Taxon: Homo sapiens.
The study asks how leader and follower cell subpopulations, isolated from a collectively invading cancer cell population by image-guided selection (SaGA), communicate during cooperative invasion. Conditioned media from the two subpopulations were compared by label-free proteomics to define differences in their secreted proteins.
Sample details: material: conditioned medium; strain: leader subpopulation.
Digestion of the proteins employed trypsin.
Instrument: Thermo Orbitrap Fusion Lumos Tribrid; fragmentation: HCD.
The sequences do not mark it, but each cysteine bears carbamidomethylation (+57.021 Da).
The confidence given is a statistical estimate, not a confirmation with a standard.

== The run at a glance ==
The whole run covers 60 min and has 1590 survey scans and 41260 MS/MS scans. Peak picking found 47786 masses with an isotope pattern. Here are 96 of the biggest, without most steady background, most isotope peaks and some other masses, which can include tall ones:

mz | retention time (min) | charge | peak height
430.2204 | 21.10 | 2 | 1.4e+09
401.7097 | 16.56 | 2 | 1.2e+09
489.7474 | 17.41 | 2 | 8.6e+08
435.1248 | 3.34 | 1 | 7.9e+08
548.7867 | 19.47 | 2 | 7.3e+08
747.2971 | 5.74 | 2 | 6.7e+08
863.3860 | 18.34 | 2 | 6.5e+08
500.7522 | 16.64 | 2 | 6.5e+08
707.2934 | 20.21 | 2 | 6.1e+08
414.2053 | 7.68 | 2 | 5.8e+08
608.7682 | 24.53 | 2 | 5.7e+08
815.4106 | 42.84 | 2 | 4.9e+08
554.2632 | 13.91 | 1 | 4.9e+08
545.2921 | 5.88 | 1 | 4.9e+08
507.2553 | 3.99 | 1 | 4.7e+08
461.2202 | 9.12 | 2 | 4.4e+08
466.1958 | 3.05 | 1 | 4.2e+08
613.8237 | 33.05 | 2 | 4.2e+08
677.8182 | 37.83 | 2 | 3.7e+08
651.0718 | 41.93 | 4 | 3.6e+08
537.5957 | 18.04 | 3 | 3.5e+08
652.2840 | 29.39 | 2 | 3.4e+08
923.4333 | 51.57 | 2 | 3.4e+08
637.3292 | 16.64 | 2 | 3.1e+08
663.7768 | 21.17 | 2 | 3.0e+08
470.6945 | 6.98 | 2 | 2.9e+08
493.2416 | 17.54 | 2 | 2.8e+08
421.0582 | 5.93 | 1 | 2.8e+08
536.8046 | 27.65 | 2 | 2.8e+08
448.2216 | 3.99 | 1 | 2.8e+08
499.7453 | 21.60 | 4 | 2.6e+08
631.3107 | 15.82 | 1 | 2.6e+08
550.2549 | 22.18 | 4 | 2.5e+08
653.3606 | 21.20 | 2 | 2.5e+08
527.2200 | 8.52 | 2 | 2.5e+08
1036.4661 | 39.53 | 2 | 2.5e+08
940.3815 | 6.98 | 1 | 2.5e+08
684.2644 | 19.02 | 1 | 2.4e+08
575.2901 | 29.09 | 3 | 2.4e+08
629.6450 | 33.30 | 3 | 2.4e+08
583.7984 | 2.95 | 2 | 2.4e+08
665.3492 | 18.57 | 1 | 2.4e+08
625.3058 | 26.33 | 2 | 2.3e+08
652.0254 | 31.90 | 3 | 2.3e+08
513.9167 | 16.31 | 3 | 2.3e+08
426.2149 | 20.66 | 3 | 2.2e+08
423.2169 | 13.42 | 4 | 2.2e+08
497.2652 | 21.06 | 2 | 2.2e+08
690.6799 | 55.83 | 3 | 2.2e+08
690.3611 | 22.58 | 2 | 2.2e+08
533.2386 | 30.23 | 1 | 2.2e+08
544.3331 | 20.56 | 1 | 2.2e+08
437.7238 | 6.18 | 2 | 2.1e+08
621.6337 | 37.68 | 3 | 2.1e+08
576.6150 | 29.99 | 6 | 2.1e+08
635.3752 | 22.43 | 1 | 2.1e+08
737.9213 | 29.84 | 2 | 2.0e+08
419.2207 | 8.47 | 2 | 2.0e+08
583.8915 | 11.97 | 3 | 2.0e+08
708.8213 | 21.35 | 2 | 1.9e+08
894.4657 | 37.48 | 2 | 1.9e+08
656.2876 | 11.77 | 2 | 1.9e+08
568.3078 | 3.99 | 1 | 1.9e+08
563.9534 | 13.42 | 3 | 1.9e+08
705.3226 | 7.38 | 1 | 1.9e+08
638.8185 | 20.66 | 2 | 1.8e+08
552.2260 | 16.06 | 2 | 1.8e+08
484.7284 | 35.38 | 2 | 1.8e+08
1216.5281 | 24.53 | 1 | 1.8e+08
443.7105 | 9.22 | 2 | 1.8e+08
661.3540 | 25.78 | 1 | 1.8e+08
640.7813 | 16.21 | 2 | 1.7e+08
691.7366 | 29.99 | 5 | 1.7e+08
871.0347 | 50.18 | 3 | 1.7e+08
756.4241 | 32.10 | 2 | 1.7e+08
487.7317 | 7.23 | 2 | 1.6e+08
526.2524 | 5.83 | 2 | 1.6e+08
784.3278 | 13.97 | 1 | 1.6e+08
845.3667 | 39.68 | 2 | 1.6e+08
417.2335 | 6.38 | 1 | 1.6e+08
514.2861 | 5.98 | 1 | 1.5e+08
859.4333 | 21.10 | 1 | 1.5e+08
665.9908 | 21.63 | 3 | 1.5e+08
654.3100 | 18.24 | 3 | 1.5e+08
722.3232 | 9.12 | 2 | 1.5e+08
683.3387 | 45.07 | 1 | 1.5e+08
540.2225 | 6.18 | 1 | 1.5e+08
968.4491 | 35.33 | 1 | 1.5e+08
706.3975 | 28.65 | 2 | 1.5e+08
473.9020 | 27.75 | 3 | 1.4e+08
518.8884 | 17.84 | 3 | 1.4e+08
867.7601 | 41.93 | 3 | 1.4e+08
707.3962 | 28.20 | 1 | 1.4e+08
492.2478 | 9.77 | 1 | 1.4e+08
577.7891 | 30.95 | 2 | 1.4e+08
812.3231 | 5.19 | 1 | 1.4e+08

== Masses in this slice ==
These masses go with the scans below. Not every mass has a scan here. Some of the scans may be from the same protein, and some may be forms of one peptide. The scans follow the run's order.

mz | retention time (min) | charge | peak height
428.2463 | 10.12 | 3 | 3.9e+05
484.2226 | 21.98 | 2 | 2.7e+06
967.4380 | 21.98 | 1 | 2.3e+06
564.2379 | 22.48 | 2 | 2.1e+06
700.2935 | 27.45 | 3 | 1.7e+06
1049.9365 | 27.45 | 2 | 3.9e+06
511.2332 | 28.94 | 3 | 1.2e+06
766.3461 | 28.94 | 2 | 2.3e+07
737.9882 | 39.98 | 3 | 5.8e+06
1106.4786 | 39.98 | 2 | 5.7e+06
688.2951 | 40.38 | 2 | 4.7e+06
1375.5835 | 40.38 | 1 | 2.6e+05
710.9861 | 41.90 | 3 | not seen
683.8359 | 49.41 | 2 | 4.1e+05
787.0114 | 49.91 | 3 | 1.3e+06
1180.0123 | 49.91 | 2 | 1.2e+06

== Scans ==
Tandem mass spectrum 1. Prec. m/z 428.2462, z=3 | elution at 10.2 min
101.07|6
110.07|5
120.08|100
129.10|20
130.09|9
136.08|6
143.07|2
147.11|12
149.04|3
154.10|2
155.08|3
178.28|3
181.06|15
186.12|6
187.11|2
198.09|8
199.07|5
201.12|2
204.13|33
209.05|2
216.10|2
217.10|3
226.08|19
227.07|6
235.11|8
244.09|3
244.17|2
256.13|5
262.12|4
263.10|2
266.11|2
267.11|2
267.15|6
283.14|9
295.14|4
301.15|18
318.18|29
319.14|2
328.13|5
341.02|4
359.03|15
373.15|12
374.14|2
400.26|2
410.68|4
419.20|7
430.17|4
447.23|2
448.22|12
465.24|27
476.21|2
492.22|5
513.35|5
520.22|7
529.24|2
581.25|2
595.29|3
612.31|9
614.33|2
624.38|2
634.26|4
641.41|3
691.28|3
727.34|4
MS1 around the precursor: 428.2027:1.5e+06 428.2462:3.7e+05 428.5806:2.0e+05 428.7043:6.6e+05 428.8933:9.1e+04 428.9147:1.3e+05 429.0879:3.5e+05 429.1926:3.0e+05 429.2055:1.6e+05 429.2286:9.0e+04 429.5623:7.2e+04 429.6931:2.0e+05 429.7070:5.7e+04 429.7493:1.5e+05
Ranked matches:
#1 YHEVLQLRPK	highly likely, 90%
Annotation: 101.07 [Q immonium]; 110.07 [H immonium]; 129.10 [y1-H2O]; 130.09 [y1-NH3]; 136.08 [Y immonium]; 147.11 [y1]; 244.17 [y2]; 400.26 [y3]; 430.17 [b3]; 513.35 [y4]; 529.24 [b4]; 624.38 [y5-NH3]; 641.41 [y5]

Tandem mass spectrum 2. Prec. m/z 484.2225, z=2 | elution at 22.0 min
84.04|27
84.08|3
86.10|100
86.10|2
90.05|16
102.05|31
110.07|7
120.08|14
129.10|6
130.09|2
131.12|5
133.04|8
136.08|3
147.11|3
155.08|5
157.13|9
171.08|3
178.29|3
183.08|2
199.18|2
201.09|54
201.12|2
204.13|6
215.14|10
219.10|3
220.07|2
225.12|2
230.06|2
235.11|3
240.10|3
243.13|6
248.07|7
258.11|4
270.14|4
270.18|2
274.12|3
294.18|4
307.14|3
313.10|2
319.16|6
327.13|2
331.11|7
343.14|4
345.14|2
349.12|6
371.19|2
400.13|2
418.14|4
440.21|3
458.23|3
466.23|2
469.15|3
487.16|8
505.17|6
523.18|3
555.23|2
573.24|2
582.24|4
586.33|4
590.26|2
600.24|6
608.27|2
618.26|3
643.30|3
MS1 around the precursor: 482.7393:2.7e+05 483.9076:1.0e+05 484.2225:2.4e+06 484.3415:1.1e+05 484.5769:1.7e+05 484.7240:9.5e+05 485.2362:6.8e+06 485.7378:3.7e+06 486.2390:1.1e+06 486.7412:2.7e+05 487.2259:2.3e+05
Ranked matches:
#1 CSTSSLLEA	almost certain, 98%
Annotation: 84.04 [E-H2O immonium]; 86.10 [L/I immonium]; 90.05 [y1]; 102.05 [E immonium]; 133.04 [a1]; 201.09 [y2-H2O]; 201.12 [int SL]; 215.14 [int LE-CO]; 219.10 [y2]; 220.07 [a2]; 225.12 [int LE-H2O]; 230.06 [b2-H2O]; 243.13 [int LE]; 248.07 [b2]; 331.11 [b3-H2O]; 349.12 [b3]; 418.14 [b4-H2O]; 505.17 [b5-H2O]; 523.18 [b5]; 618.26 [b6-H2O]

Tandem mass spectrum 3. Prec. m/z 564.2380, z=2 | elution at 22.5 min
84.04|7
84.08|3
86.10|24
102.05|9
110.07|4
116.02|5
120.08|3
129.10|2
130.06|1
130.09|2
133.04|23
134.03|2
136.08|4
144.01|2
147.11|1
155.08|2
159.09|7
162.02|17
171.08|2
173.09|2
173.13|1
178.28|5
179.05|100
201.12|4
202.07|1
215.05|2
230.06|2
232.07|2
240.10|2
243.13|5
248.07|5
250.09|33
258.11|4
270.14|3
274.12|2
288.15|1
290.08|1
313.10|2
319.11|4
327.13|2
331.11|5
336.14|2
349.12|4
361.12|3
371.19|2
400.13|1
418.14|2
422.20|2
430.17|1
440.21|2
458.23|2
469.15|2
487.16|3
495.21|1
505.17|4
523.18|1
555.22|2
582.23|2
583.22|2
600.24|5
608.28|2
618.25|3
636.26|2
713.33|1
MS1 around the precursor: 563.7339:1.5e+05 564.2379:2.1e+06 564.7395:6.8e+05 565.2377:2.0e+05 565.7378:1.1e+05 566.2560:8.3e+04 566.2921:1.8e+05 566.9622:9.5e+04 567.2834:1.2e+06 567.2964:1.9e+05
Compared with scan 2, this peptide measures about 160.03 Da heavier. Shared peaks include scan 2's b2, b3 and b5. Moved by the same mass: scan 2's y1 to 250.09 (y2 here).
Ranked matches:
#1 CSTSSLLEAC	almost certain, 99%
Annotation: 84.04 [E-H2O immonium]; 86.10 [L/I immonium]; 102.05 [E immonium]; 133.04 [a1]; 173.13 [int SL-CO]; 179.05 [y1]; 201.12 [int SL]; 230.06 [b2-H2O]; 232.07 [y2-H2O]; 243.13 [int LE]; 248.07 [b2]; 250.09 [y2]; 270.14 [int SSL-H2O]; 288.15 [int SSL]; 331.11 [b3-H2O]; 349.12 [b3]; 361.12 [y3-H2O]; 418.14 [b4-H2O]; 505.17 [b5-H2O]; 523.18 [b5]; 618.25 [b6-H2O]; 636.26 [b6]

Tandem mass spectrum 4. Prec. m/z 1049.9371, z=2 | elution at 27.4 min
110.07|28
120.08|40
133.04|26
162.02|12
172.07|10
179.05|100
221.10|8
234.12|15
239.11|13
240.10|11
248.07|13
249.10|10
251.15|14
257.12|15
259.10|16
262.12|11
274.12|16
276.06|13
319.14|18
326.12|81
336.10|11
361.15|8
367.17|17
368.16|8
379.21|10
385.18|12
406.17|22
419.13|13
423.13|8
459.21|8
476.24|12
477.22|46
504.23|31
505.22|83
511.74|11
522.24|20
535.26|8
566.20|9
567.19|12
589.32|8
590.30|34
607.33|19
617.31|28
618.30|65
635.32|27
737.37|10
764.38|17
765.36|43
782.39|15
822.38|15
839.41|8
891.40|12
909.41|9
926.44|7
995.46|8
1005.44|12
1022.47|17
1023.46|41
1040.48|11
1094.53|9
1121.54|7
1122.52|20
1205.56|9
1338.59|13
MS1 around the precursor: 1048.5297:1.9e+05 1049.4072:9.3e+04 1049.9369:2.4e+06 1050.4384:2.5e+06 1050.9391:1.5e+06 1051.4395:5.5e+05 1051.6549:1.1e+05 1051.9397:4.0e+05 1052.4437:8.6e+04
Ranked matches:
#1 QQQHLFGSNVTDCSGNFC	almost certain, 99%
Annotation: 110.07 [H immonium]; 120.08 [F immonium]; 133.04 [C(cam) immonium]; 172.07 [int GN]; 179.05 [y1]; 234.12 [int NF-CO]; 239.11 [b2-H2O]; 240.10 [b2-NH3]; 248.07 [int CS]; 251.15 [int HL]; 257.12 [b2]; 259.10 [int GSN]; 262.12 [int NF]; 276.06 [int DC]; 319.14 [int GNF]; 326.12 [y2]; 367.17 [b3-H2O]; 368.16 [b3-NH3]; 379.21 [int QHL]; 385.18 [b3]; 406.17 [int FGSN]; 419.13 [int CSGN]; 423.13 [y3-NH3]; 504.23 [b4-H2O]; 505.22 [b4-NH3]; 511.74 [b9-H2O^2]; 522.24 [b4]; 566.20 [y5-H2O]; 567.19 [y5-NH3]; 607.33 [a5]; 617.31 [b5-H2O]; 618.30 [b5-NH3]; 635.32 [b5]; 764.38 [b6-H2O]; 765.36 [b6-NH3]; 782.39 [b6]; 822.38 [b7-NH3]; 839.41 [b7]; 909.41 [b8-NH3]; 926.44 [b8]; 1022.47 [b9-H2O]; 1023.46 [b9-NH3]; 1040.48 [b9]; 1121.54 [b10-H2O]; 1122.52 [b10-NH3]; 1338.59 [b12-NH3]

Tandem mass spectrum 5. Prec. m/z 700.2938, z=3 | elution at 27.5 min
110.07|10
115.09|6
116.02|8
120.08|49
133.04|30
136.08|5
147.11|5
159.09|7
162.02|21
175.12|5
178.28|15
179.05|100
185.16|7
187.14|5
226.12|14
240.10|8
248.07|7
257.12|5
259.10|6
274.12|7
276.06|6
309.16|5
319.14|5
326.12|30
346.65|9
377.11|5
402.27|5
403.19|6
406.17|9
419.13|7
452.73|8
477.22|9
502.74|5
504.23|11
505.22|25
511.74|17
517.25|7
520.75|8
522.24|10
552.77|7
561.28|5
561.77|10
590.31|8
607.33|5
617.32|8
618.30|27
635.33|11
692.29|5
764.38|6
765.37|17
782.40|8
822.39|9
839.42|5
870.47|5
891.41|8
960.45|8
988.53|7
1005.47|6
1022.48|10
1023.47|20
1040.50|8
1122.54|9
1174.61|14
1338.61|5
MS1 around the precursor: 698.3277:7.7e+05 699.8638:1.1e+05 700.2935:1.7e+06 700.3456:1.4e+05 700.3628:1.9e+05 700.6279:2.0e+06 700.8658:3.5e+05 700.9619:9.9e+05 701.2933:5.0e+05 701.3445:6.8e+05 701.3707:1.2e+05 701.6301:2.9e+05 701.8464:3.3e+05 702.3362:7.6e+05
The same neutral mass as scan 4, at another charge and at about the same time. Shared peaks include that scan's b2, b4, b5, b6, b7, b9, y1 and y2.
Ranked matches:
#1 QQQHLFGSNVTDCSGNFC	highly likely, 90%
Annotation: 110.07 [H immonium]; 120.08 [F immonium]; 133.04 [C(cam) immonium]; 179.05 [y1]; 240.10 [b2-NH3]; 248.07 [int CS]; 257.12 [b2]; 259.10 [int GSN]; 276.06 [int DC]; 309.16 [b5-H2O^2]; 319.14 [int GNF]; 326.12 [y2]; 377.11 [int TDC]; 406.17 [int FGSN]; 419.13 [int CSGN]; 504.23 [b4-H2O]; 505.22 [b4-NH3]; 511.74 [b9-H2O^2]; 520.75 [b9^2]; 522.24 [b4]; 561.28 [b10-H2O^2]; 561.77 [b10-NH3^2]; 607.33 [a5]; 617.32 [b5-H2O]; 618.30 [b5-NH3]; 635.33 [b5]; 764.38 [b6-H2O]; 765.37 [b6-NH3]; 782.40 [b6]; 822.39 [b7-NH3]; 839.42 [b7]; 1022.48 [b9-H2O]; 1023.47 [b9-NH3]; 1040.50 [b9]; 1122.54 [b10-NH3]; 1338.61 [b12-NH3]

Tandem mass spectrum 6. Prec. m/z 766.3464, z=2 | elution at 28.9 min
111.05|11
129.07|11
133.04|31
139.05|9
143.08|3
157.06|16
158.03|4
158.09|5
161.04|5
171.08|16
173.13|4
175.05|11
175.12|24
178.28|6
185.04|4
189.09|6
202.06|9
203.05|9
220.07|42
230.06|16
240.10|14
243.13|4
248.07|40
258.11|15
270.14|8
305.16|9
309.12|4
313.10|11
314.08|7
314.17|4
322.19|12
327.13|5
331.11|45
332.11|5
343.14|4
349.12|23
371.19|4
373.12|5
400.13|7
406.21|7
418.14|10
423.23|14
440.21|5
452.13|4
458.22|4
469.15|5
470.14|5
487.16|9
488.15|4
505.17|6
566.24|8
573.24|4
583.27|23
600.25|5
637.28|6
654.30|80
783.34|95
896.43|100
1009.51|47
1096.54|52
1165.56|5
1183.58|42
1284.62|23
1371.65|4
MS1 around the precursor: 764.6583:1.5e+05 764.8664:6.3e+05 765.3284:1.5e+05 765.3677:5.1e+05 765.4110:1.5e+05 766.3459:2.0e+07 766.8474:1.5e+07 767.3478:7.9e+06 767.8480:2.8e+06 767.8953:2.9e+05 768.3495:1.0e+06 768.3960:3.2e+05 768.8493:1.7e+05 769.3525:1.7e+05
Relative to scan 3, this peptide measures about 404.22 Da heavier. Recurring here: that scan's b2 and b3. Shifted by that mass: that scan's y1 to 583.27 (y4 here), y2 to 654.30 (y5 here).
Ranked matches:
#1 CSTSSLLEACTFR	almost certain, 99%
Annotation: 133.04 [a1]; 158.09 [y1-NH3]; 171.08 [int ST-H2O]; 175.12 [y1]; 189.09 [int ST]; 220.07 [a2]; 230.06 [b2-H2O]; 243.13 [int LE]; 248.07 [b2]; 305.16 [y2-NH3]; 314.17 [int LEA]; 322.19 [y2]; 331.11 [b3-H2O]; 349.12 [b3]; 406.21 [y3-NH3]; 418.14 [b4-H2O]; 423.23 [y3]; 505.17 [b5-H2O]; 566.24 [y4-NH3]; 583.27 [y4]; 637.28 [y5-NH3]; 654.30 [y5]; 783.34 [y6]; 896.43 [y7]; 1009.51 [y8]; 1096.54 [y9]; 1165.56 [y10-H2O]; 1183.58 [y10]; 1284.62 [y11]; 1371.65 [y12]

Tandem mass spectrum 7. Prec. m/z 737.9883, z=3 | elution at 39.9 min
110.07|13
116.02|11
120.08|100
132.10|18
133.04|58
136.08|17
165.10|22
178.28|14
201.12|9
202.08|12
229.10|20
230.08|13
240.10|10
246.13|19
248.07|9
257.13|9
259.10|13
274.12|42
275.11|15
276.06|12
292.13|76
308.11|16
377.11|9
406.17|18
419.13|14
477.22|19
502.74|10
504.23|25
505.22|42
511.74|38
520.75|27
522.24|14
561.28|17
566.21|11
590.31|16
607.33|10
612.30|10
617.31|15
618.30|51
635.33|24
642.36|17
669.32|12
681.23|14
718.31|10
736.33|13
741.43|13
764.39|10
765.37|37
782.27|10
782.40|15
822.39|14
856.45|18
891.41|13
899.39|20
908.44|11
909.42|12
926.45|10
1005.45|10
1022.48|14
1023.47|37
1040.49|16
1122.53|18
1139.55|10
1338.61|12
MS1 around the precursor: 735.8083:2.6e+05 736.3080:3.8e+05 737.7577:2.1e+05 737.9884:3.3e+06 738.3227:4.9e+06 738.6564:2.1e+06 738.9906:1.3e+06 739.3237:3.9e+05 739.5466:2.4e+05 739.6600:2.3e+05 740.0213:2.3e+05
Against scan 4, the neutral mass is about 113.08 Da heavier. Shared peaks include that scan's b2, b4, b5, b6, b8 and b9. Shifted by that mass: that scan's y1 to 292.13 (y2 here).
Ranked matches:
#1 QQQHLFGSNVTDCSGNFCL	almost certain, 99%
Annotation: 110.07 [H immonium]; 120.08 [F immonium]; 132.10 [y1]; 133.04 [C(cam) immonium]; 201.12 [int VT]; 202.08 [int SN]; 240.10 [b2-NH3]; 248.07 [int CS]; 257.13 [b2]; 259.10 [int GSN]; 274.12 [y2-H2O]; 276.06 [int DC]; 292.13 [y2]; 308.11 [int FC]; 377.11 [int TDC]; 406.17 [int FGSN]; 419.13 [int CSGN]; 504.23 [b4-H2O]; 505.22 [b4-NH3]; 511.74 [b9-H2O^2]; 520.75 [b9^2]; 522.24 [b4]; 561.28 [b10-H2O^2]; 607.33 [a5]; 612.30 [b11-NH3^2]; 617.31 [b5-H2O]; 618.30 [b5-NH3]; 635.33 [b5]; 669.32 [b12-H2O^2]; 764.39 [b6-H2O]; 765.37 [b6-NH3]; 782.40 [b6]; 822.39 [b7-NH3]; 908.44 [b8-H2O]; 909.42 [b8-NH3]; 926.45 [b8]; 1022.48 [b9-H2O]; 1023.47 [b9-NH3]; 1040.49 [b9]; 1122.53 [b10-NH3]; 1338.61 [b12-NH3]

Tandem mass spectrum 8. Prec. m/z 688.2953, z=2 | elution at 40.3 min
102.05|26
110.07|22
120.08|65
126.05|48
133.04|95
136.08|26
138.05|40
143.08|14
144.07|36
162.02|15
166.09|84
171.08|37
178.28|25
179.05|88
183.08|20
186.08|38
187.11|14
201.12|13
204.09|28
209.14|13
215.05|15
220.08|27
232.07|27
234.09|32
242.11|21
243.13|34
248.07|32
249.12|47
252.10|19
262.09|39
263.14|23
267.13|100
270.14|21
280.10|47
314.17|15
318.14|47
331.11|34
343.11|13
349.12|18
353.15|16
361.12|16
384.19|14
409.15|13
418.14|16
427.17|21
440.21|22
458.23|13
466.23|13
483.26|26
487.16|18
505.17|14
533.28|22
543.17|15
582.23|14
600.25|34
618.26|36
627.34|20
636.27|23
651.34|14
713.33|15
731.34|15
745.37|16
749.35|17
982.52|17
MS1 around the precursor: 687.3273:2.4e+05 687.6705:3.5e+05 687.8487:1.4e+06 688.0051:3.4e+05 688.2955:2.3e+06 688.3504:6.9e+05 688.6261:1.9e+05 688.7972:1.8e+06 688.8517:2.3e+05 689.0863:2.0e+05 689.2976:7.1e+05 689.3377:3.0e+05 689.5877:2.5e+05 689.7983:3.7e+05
Compared with scan 6, the neutral mass is about 156.10 Da lighter. Shared peaks include that scan's b2 and b3. Shifted by that mass: that scan's y2 to 166.09 (y1 here), y3 to 267.13 (y2 here), y4 to 427.17 (y3 here).
Ranked matches:
#1 CSTSSLLEACTF	almost certain, 99%
Annotation: 102.05 [E immonium]; 120.08 [F immonium]; 133.04 [a1]; 166.09 [y1]; 220.08 [a2]; 248.07 [b2]; 249.12 [y2-H2O]; 267.13 [y2]; 314.17 [int LEA]; 331.11 [b3-H2O]; 343.11 [int EAC-H2O]; 349.12 [b3]; 361.12 [int EAC]; 409.15 [y3-H2O]; 418.14 [b4-H2O]; 427.17 [y3]; 505.17 [b5-H2O]; 618.26 [b6-H2O]; 636.27 [b6]; 731.34 [b7-H2O]; 749.35 [b7]

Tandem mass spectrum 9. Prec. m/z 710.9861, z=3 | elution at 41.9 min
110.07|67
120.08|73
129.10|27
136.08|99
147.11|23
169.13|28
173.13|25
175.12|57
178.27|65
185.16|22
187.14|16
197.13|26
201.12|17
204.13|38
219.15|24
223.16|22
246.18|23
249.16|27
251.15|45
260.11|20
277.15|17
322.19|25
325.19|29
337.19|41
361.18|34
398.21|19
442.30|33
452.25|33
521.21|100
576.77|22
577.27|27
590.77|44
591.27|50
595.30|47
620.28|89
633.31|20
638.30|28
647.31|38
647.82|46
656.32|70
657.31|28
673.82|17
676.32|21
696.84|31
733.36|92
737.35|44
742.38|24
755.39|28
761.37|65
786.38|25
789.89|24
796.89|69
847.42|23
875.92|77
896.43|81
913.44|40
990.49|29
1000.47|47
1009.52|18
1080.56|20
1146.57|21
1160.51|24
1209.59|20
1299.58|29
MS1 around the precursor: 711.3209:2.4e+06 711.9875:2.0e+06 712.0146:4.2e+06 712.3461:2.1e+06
Ranked matches:
#1 HLFGSNVTDCSGNFCLFR	almost certain, 99%
Annotation: 110.07 [H immonium]; 120.08 [F immonium]; 175.12 [y1]; 223.16 [a2]; 251.15 [b2]; 322.19 [y2]; 398.21 [b3]; 595.30 [y4]; 638.30 [b6-H2O]; 656.32 [b6]; 742.38 [y5]; 755.39 [b7]; 913.44 [y7]; 1000.47 [y8]; 1160.51 [y9]

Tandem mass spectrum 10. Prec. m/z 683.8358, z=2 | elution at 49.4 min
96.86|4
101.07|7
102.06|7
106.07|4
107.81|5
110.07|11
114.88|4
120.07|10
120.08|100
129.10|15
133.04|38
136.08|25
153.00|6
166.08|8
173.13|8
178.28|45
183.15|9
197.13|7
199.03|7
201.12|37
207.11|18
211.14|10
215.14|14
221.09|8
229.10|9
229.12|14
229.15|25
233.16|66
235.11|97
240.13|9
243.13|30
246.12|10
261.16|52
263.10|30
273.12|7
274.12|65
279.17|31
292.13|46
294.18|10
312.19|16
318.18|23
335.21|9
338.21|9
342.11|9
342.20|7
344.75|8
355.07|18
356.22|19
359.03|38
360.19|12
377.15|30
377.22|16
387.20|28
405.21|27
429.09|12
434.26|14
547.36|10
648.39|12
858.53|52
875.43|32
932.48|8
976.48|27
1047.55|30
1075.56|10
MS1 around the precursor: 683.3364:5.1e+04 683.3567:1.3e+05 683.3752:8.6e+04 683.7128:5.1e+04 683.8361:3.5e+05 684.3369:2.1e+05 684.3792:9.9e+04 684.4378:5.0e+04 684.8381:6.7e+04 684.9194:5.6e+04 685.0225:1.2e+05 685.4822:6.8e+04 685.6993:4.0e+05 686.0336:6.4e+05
Ranked matches:
#1 DLLFRDDTVCL	about even, 50%
Annotation: 120.08 [F immonium]; 133.04 [C(cam) immonium]; 201.12 [a2]; 229.12 [b2]; 292.13 [y2]; 342.20 [b3]; 875.43 [b7]; 976.48 [b8]; 1047.55 [a9]; 1075.56 [b9]

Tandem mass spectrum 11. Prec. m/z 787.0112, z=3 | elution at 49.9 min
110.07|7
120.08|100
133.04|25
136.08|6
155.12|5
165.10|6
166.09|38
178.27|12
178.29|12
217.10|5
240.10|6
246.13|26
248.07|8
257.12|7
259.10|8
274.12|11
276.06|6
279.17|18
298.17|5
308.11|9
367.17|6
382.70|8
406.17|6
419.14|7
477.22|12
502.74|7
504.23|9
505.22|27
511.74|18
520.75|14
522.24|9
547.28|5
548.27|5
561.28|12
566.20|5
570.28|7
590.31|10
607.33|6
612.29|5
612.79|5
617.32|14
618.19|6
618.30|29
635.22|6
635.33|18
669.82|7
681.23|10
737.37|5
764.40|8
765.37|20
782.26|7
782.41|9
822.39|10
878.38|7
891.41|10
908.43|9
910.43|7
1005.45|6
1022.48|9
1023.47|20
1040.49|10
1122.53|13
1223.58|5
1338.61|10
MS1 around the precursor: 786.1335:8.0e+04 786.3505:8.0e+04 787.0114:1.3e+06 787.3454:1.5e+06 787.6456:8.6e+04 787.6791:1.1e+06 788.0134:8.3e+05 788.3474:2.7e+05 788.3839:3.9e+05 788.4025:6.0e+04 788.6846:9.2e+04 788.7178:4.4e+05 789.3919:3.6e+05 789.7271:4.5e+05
Against scan 7, this peptide measures about 147.07 Da heavier. The peaks in common include that scan's b2, b4, b5, b9 and b9^2. Moved by the same mass: that scan's y1 to 279.17 (y2 here).
Ranked matches:
#1 QQQHLFGSNVTDCSGNFCLF	highly likely, 90%
Annotation: 110.07 [H immonium]; 120.08 [F immonium]; 133.04 [C(cam) immonium]; 166.09 [y1]; 240.10 [b2-NH3]; 246.13 [int CL-CO]; 248.07 [int CS]; 257.12 [b2]; 259.10 [int GSN]; 274.12 [int CL]; 276.06 [int DC]; 279.17 [y2]; 308.11 [int FC]; 367.17 [b3-H2O]; 382.70 [b6-H2O^2]; 406.17 [int FGSN]; 419.14 [int CSGN]; 504.23 [b4-H2O]; 505.22 [b4-NH3]; 511.74 [b9-H2O^2]; 520.75 [b9^2]; 522.24 [b4]; 561.28 [b10-H2O^2]; 570.28 [b10^2]; 607.33 [a5]; 612.29 [b11-NH3^2]; 612.79 [b11-NH3^2+i]; 617.32 [b5-H2O]; 618.30 [b5-NH3]; 635.33 [b5]; 765.37 [b6-NH3]; 822.39 [b7-NH3]; 878.38 [b16-H2O^2]; 908.43 [b8-H2O]; 1022.48 [b9-H2O]; 1023.47 [b9-NH3]; 1040.49 [b9]; 1122.53 [b10-NH3]; 1223.58 [b11-NH3]; 1338.61 [b12-NH3]

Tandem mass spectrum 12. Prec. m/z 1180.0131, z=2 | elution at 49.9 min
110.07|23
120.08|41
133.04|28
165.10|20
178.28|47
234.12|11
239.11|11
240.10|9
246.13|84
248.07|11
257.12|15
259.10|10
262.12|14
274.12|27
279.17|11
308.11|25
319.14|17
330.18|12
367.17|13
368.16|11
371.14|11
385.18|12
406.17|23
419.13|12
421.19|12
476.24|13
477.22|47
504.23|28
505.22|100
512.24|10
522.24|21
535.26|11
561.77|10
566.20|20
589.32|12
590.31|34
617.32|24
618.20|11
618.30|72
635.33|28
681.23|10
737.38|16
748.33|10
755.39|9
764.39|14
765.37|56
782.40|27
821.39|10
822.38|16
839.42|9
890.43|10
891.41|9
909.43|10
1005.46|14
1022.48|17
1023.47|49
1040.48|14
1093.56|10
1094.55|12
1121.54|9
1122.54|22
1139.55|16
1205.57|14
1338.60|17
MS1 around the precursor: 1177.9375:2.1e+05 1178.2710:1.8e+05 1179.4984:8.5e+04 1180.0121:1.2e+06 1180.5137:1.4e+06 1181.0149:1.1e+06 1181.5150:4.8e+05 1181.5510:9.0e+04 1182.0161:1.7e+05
The same neutral mass as scan 11, in a different charge state and at about the same time. Shared peaks include scan 11's b2, b4, b5, b9 and y2.
Ranked matches:
#1 QQQHLFGSNVTDCSGNFCLF	highly likely, 90%
Annotation: 110.07 [H immonium]; 120.08 [F immonium]; 133.04 [C(cam) immonium]; 234.12 [int NF-CO]; 239.11 [b2-H2O]; 240.10 [b2-NH3]; 246.13 [int CL-CO]; 248.07 [int CS]; 257.12 [b2]; 259.10 [int GSN]; 262.12 [int NF]; 274.12 [int CL]; 279.17 [y2]; 308.11 [int FC]; 319.14 [int GNF]; 367.17 [b3-H2O]; 368.16 [b3-NH3]; 385.18 [b3]; 406.17 [int FGSN]; 419.13 [int CSGN]; 421.19 [y3-H2O]; 504.23 [b4-H2O]; 505.22 [b4-NH3]; 522.24 [b4]; 561.77 [b10-NH3^2]; 617.32 [b5-H2O]; 618.30 [b5-NH3]; 635.33 [b5]; 764.39 [b6-H2O]; 765.37 [b6-NH3]; 782.40 [b6]; 821.39 [b7-H2O]; 822.38 [b7-NH3]; 839.42 [b7]; 909.43 [b8-NH3]; 1022.48 [b9-H2O]; 1023.47 [b9-NH3]; 1040.48 [b9]; 1121.54 [b10-H2O]; 1122.54 [b10-NH3]; 1139.55 [b10]; 1338.60 [b12-NH3]

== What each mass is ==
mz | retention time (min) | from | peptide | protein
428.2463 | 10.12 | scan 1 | YHEVLQLRPK | PDGFC
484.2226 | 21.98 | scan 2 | CSTSSLLEA | TF
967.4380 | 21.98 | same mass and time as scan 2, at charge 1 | CSTSSLLEA | TF
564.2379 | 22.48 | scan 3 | CSTSSLLEAC | TF
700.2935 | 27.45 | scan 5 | QQQHLFGSNVTDCSGNFC | TF
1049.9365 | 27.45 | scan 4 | QQQHLFGSNVTDCSGNFC | TF
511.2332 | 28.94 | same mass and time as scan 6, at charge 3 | CSTSSLLEACTFR | TF
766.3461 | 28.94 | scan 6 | CSTSSLLEACTFR | TF
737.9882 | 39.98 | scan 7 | QQQHLFGSNVTDCSGNFCL | TF
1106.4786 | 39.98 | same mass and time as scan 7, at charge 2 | QQQHLFGSNVTDCSGNFCL | TF
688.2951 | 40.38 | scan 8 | CSTSSLLEACTF | TF
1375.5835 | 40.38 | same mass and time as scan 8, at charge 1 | CSTSSLLEACTF | TF
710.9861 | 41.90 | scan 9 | HLFGSNVTDCSGNFCLFR | TF
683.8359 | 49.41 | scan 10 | DLLFRDDTVCL (uncertain) | TF, if the peptide is right
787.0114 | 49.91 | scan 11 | QQQHLFGSNVTDCSGNFCLF | TF
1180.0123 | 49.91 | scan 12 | QQQHLFGSNVTDCSGNFCLF | TF

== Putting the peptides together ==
- Scans 2, 3, 4, 5, 6, 7, 8, 9, 11 and 12: 8 peptides of Serotransferrin (TF, P02787). These scans cover residues 622-642 and 684-696 of its 698 residues. Scan 10 may belong here too.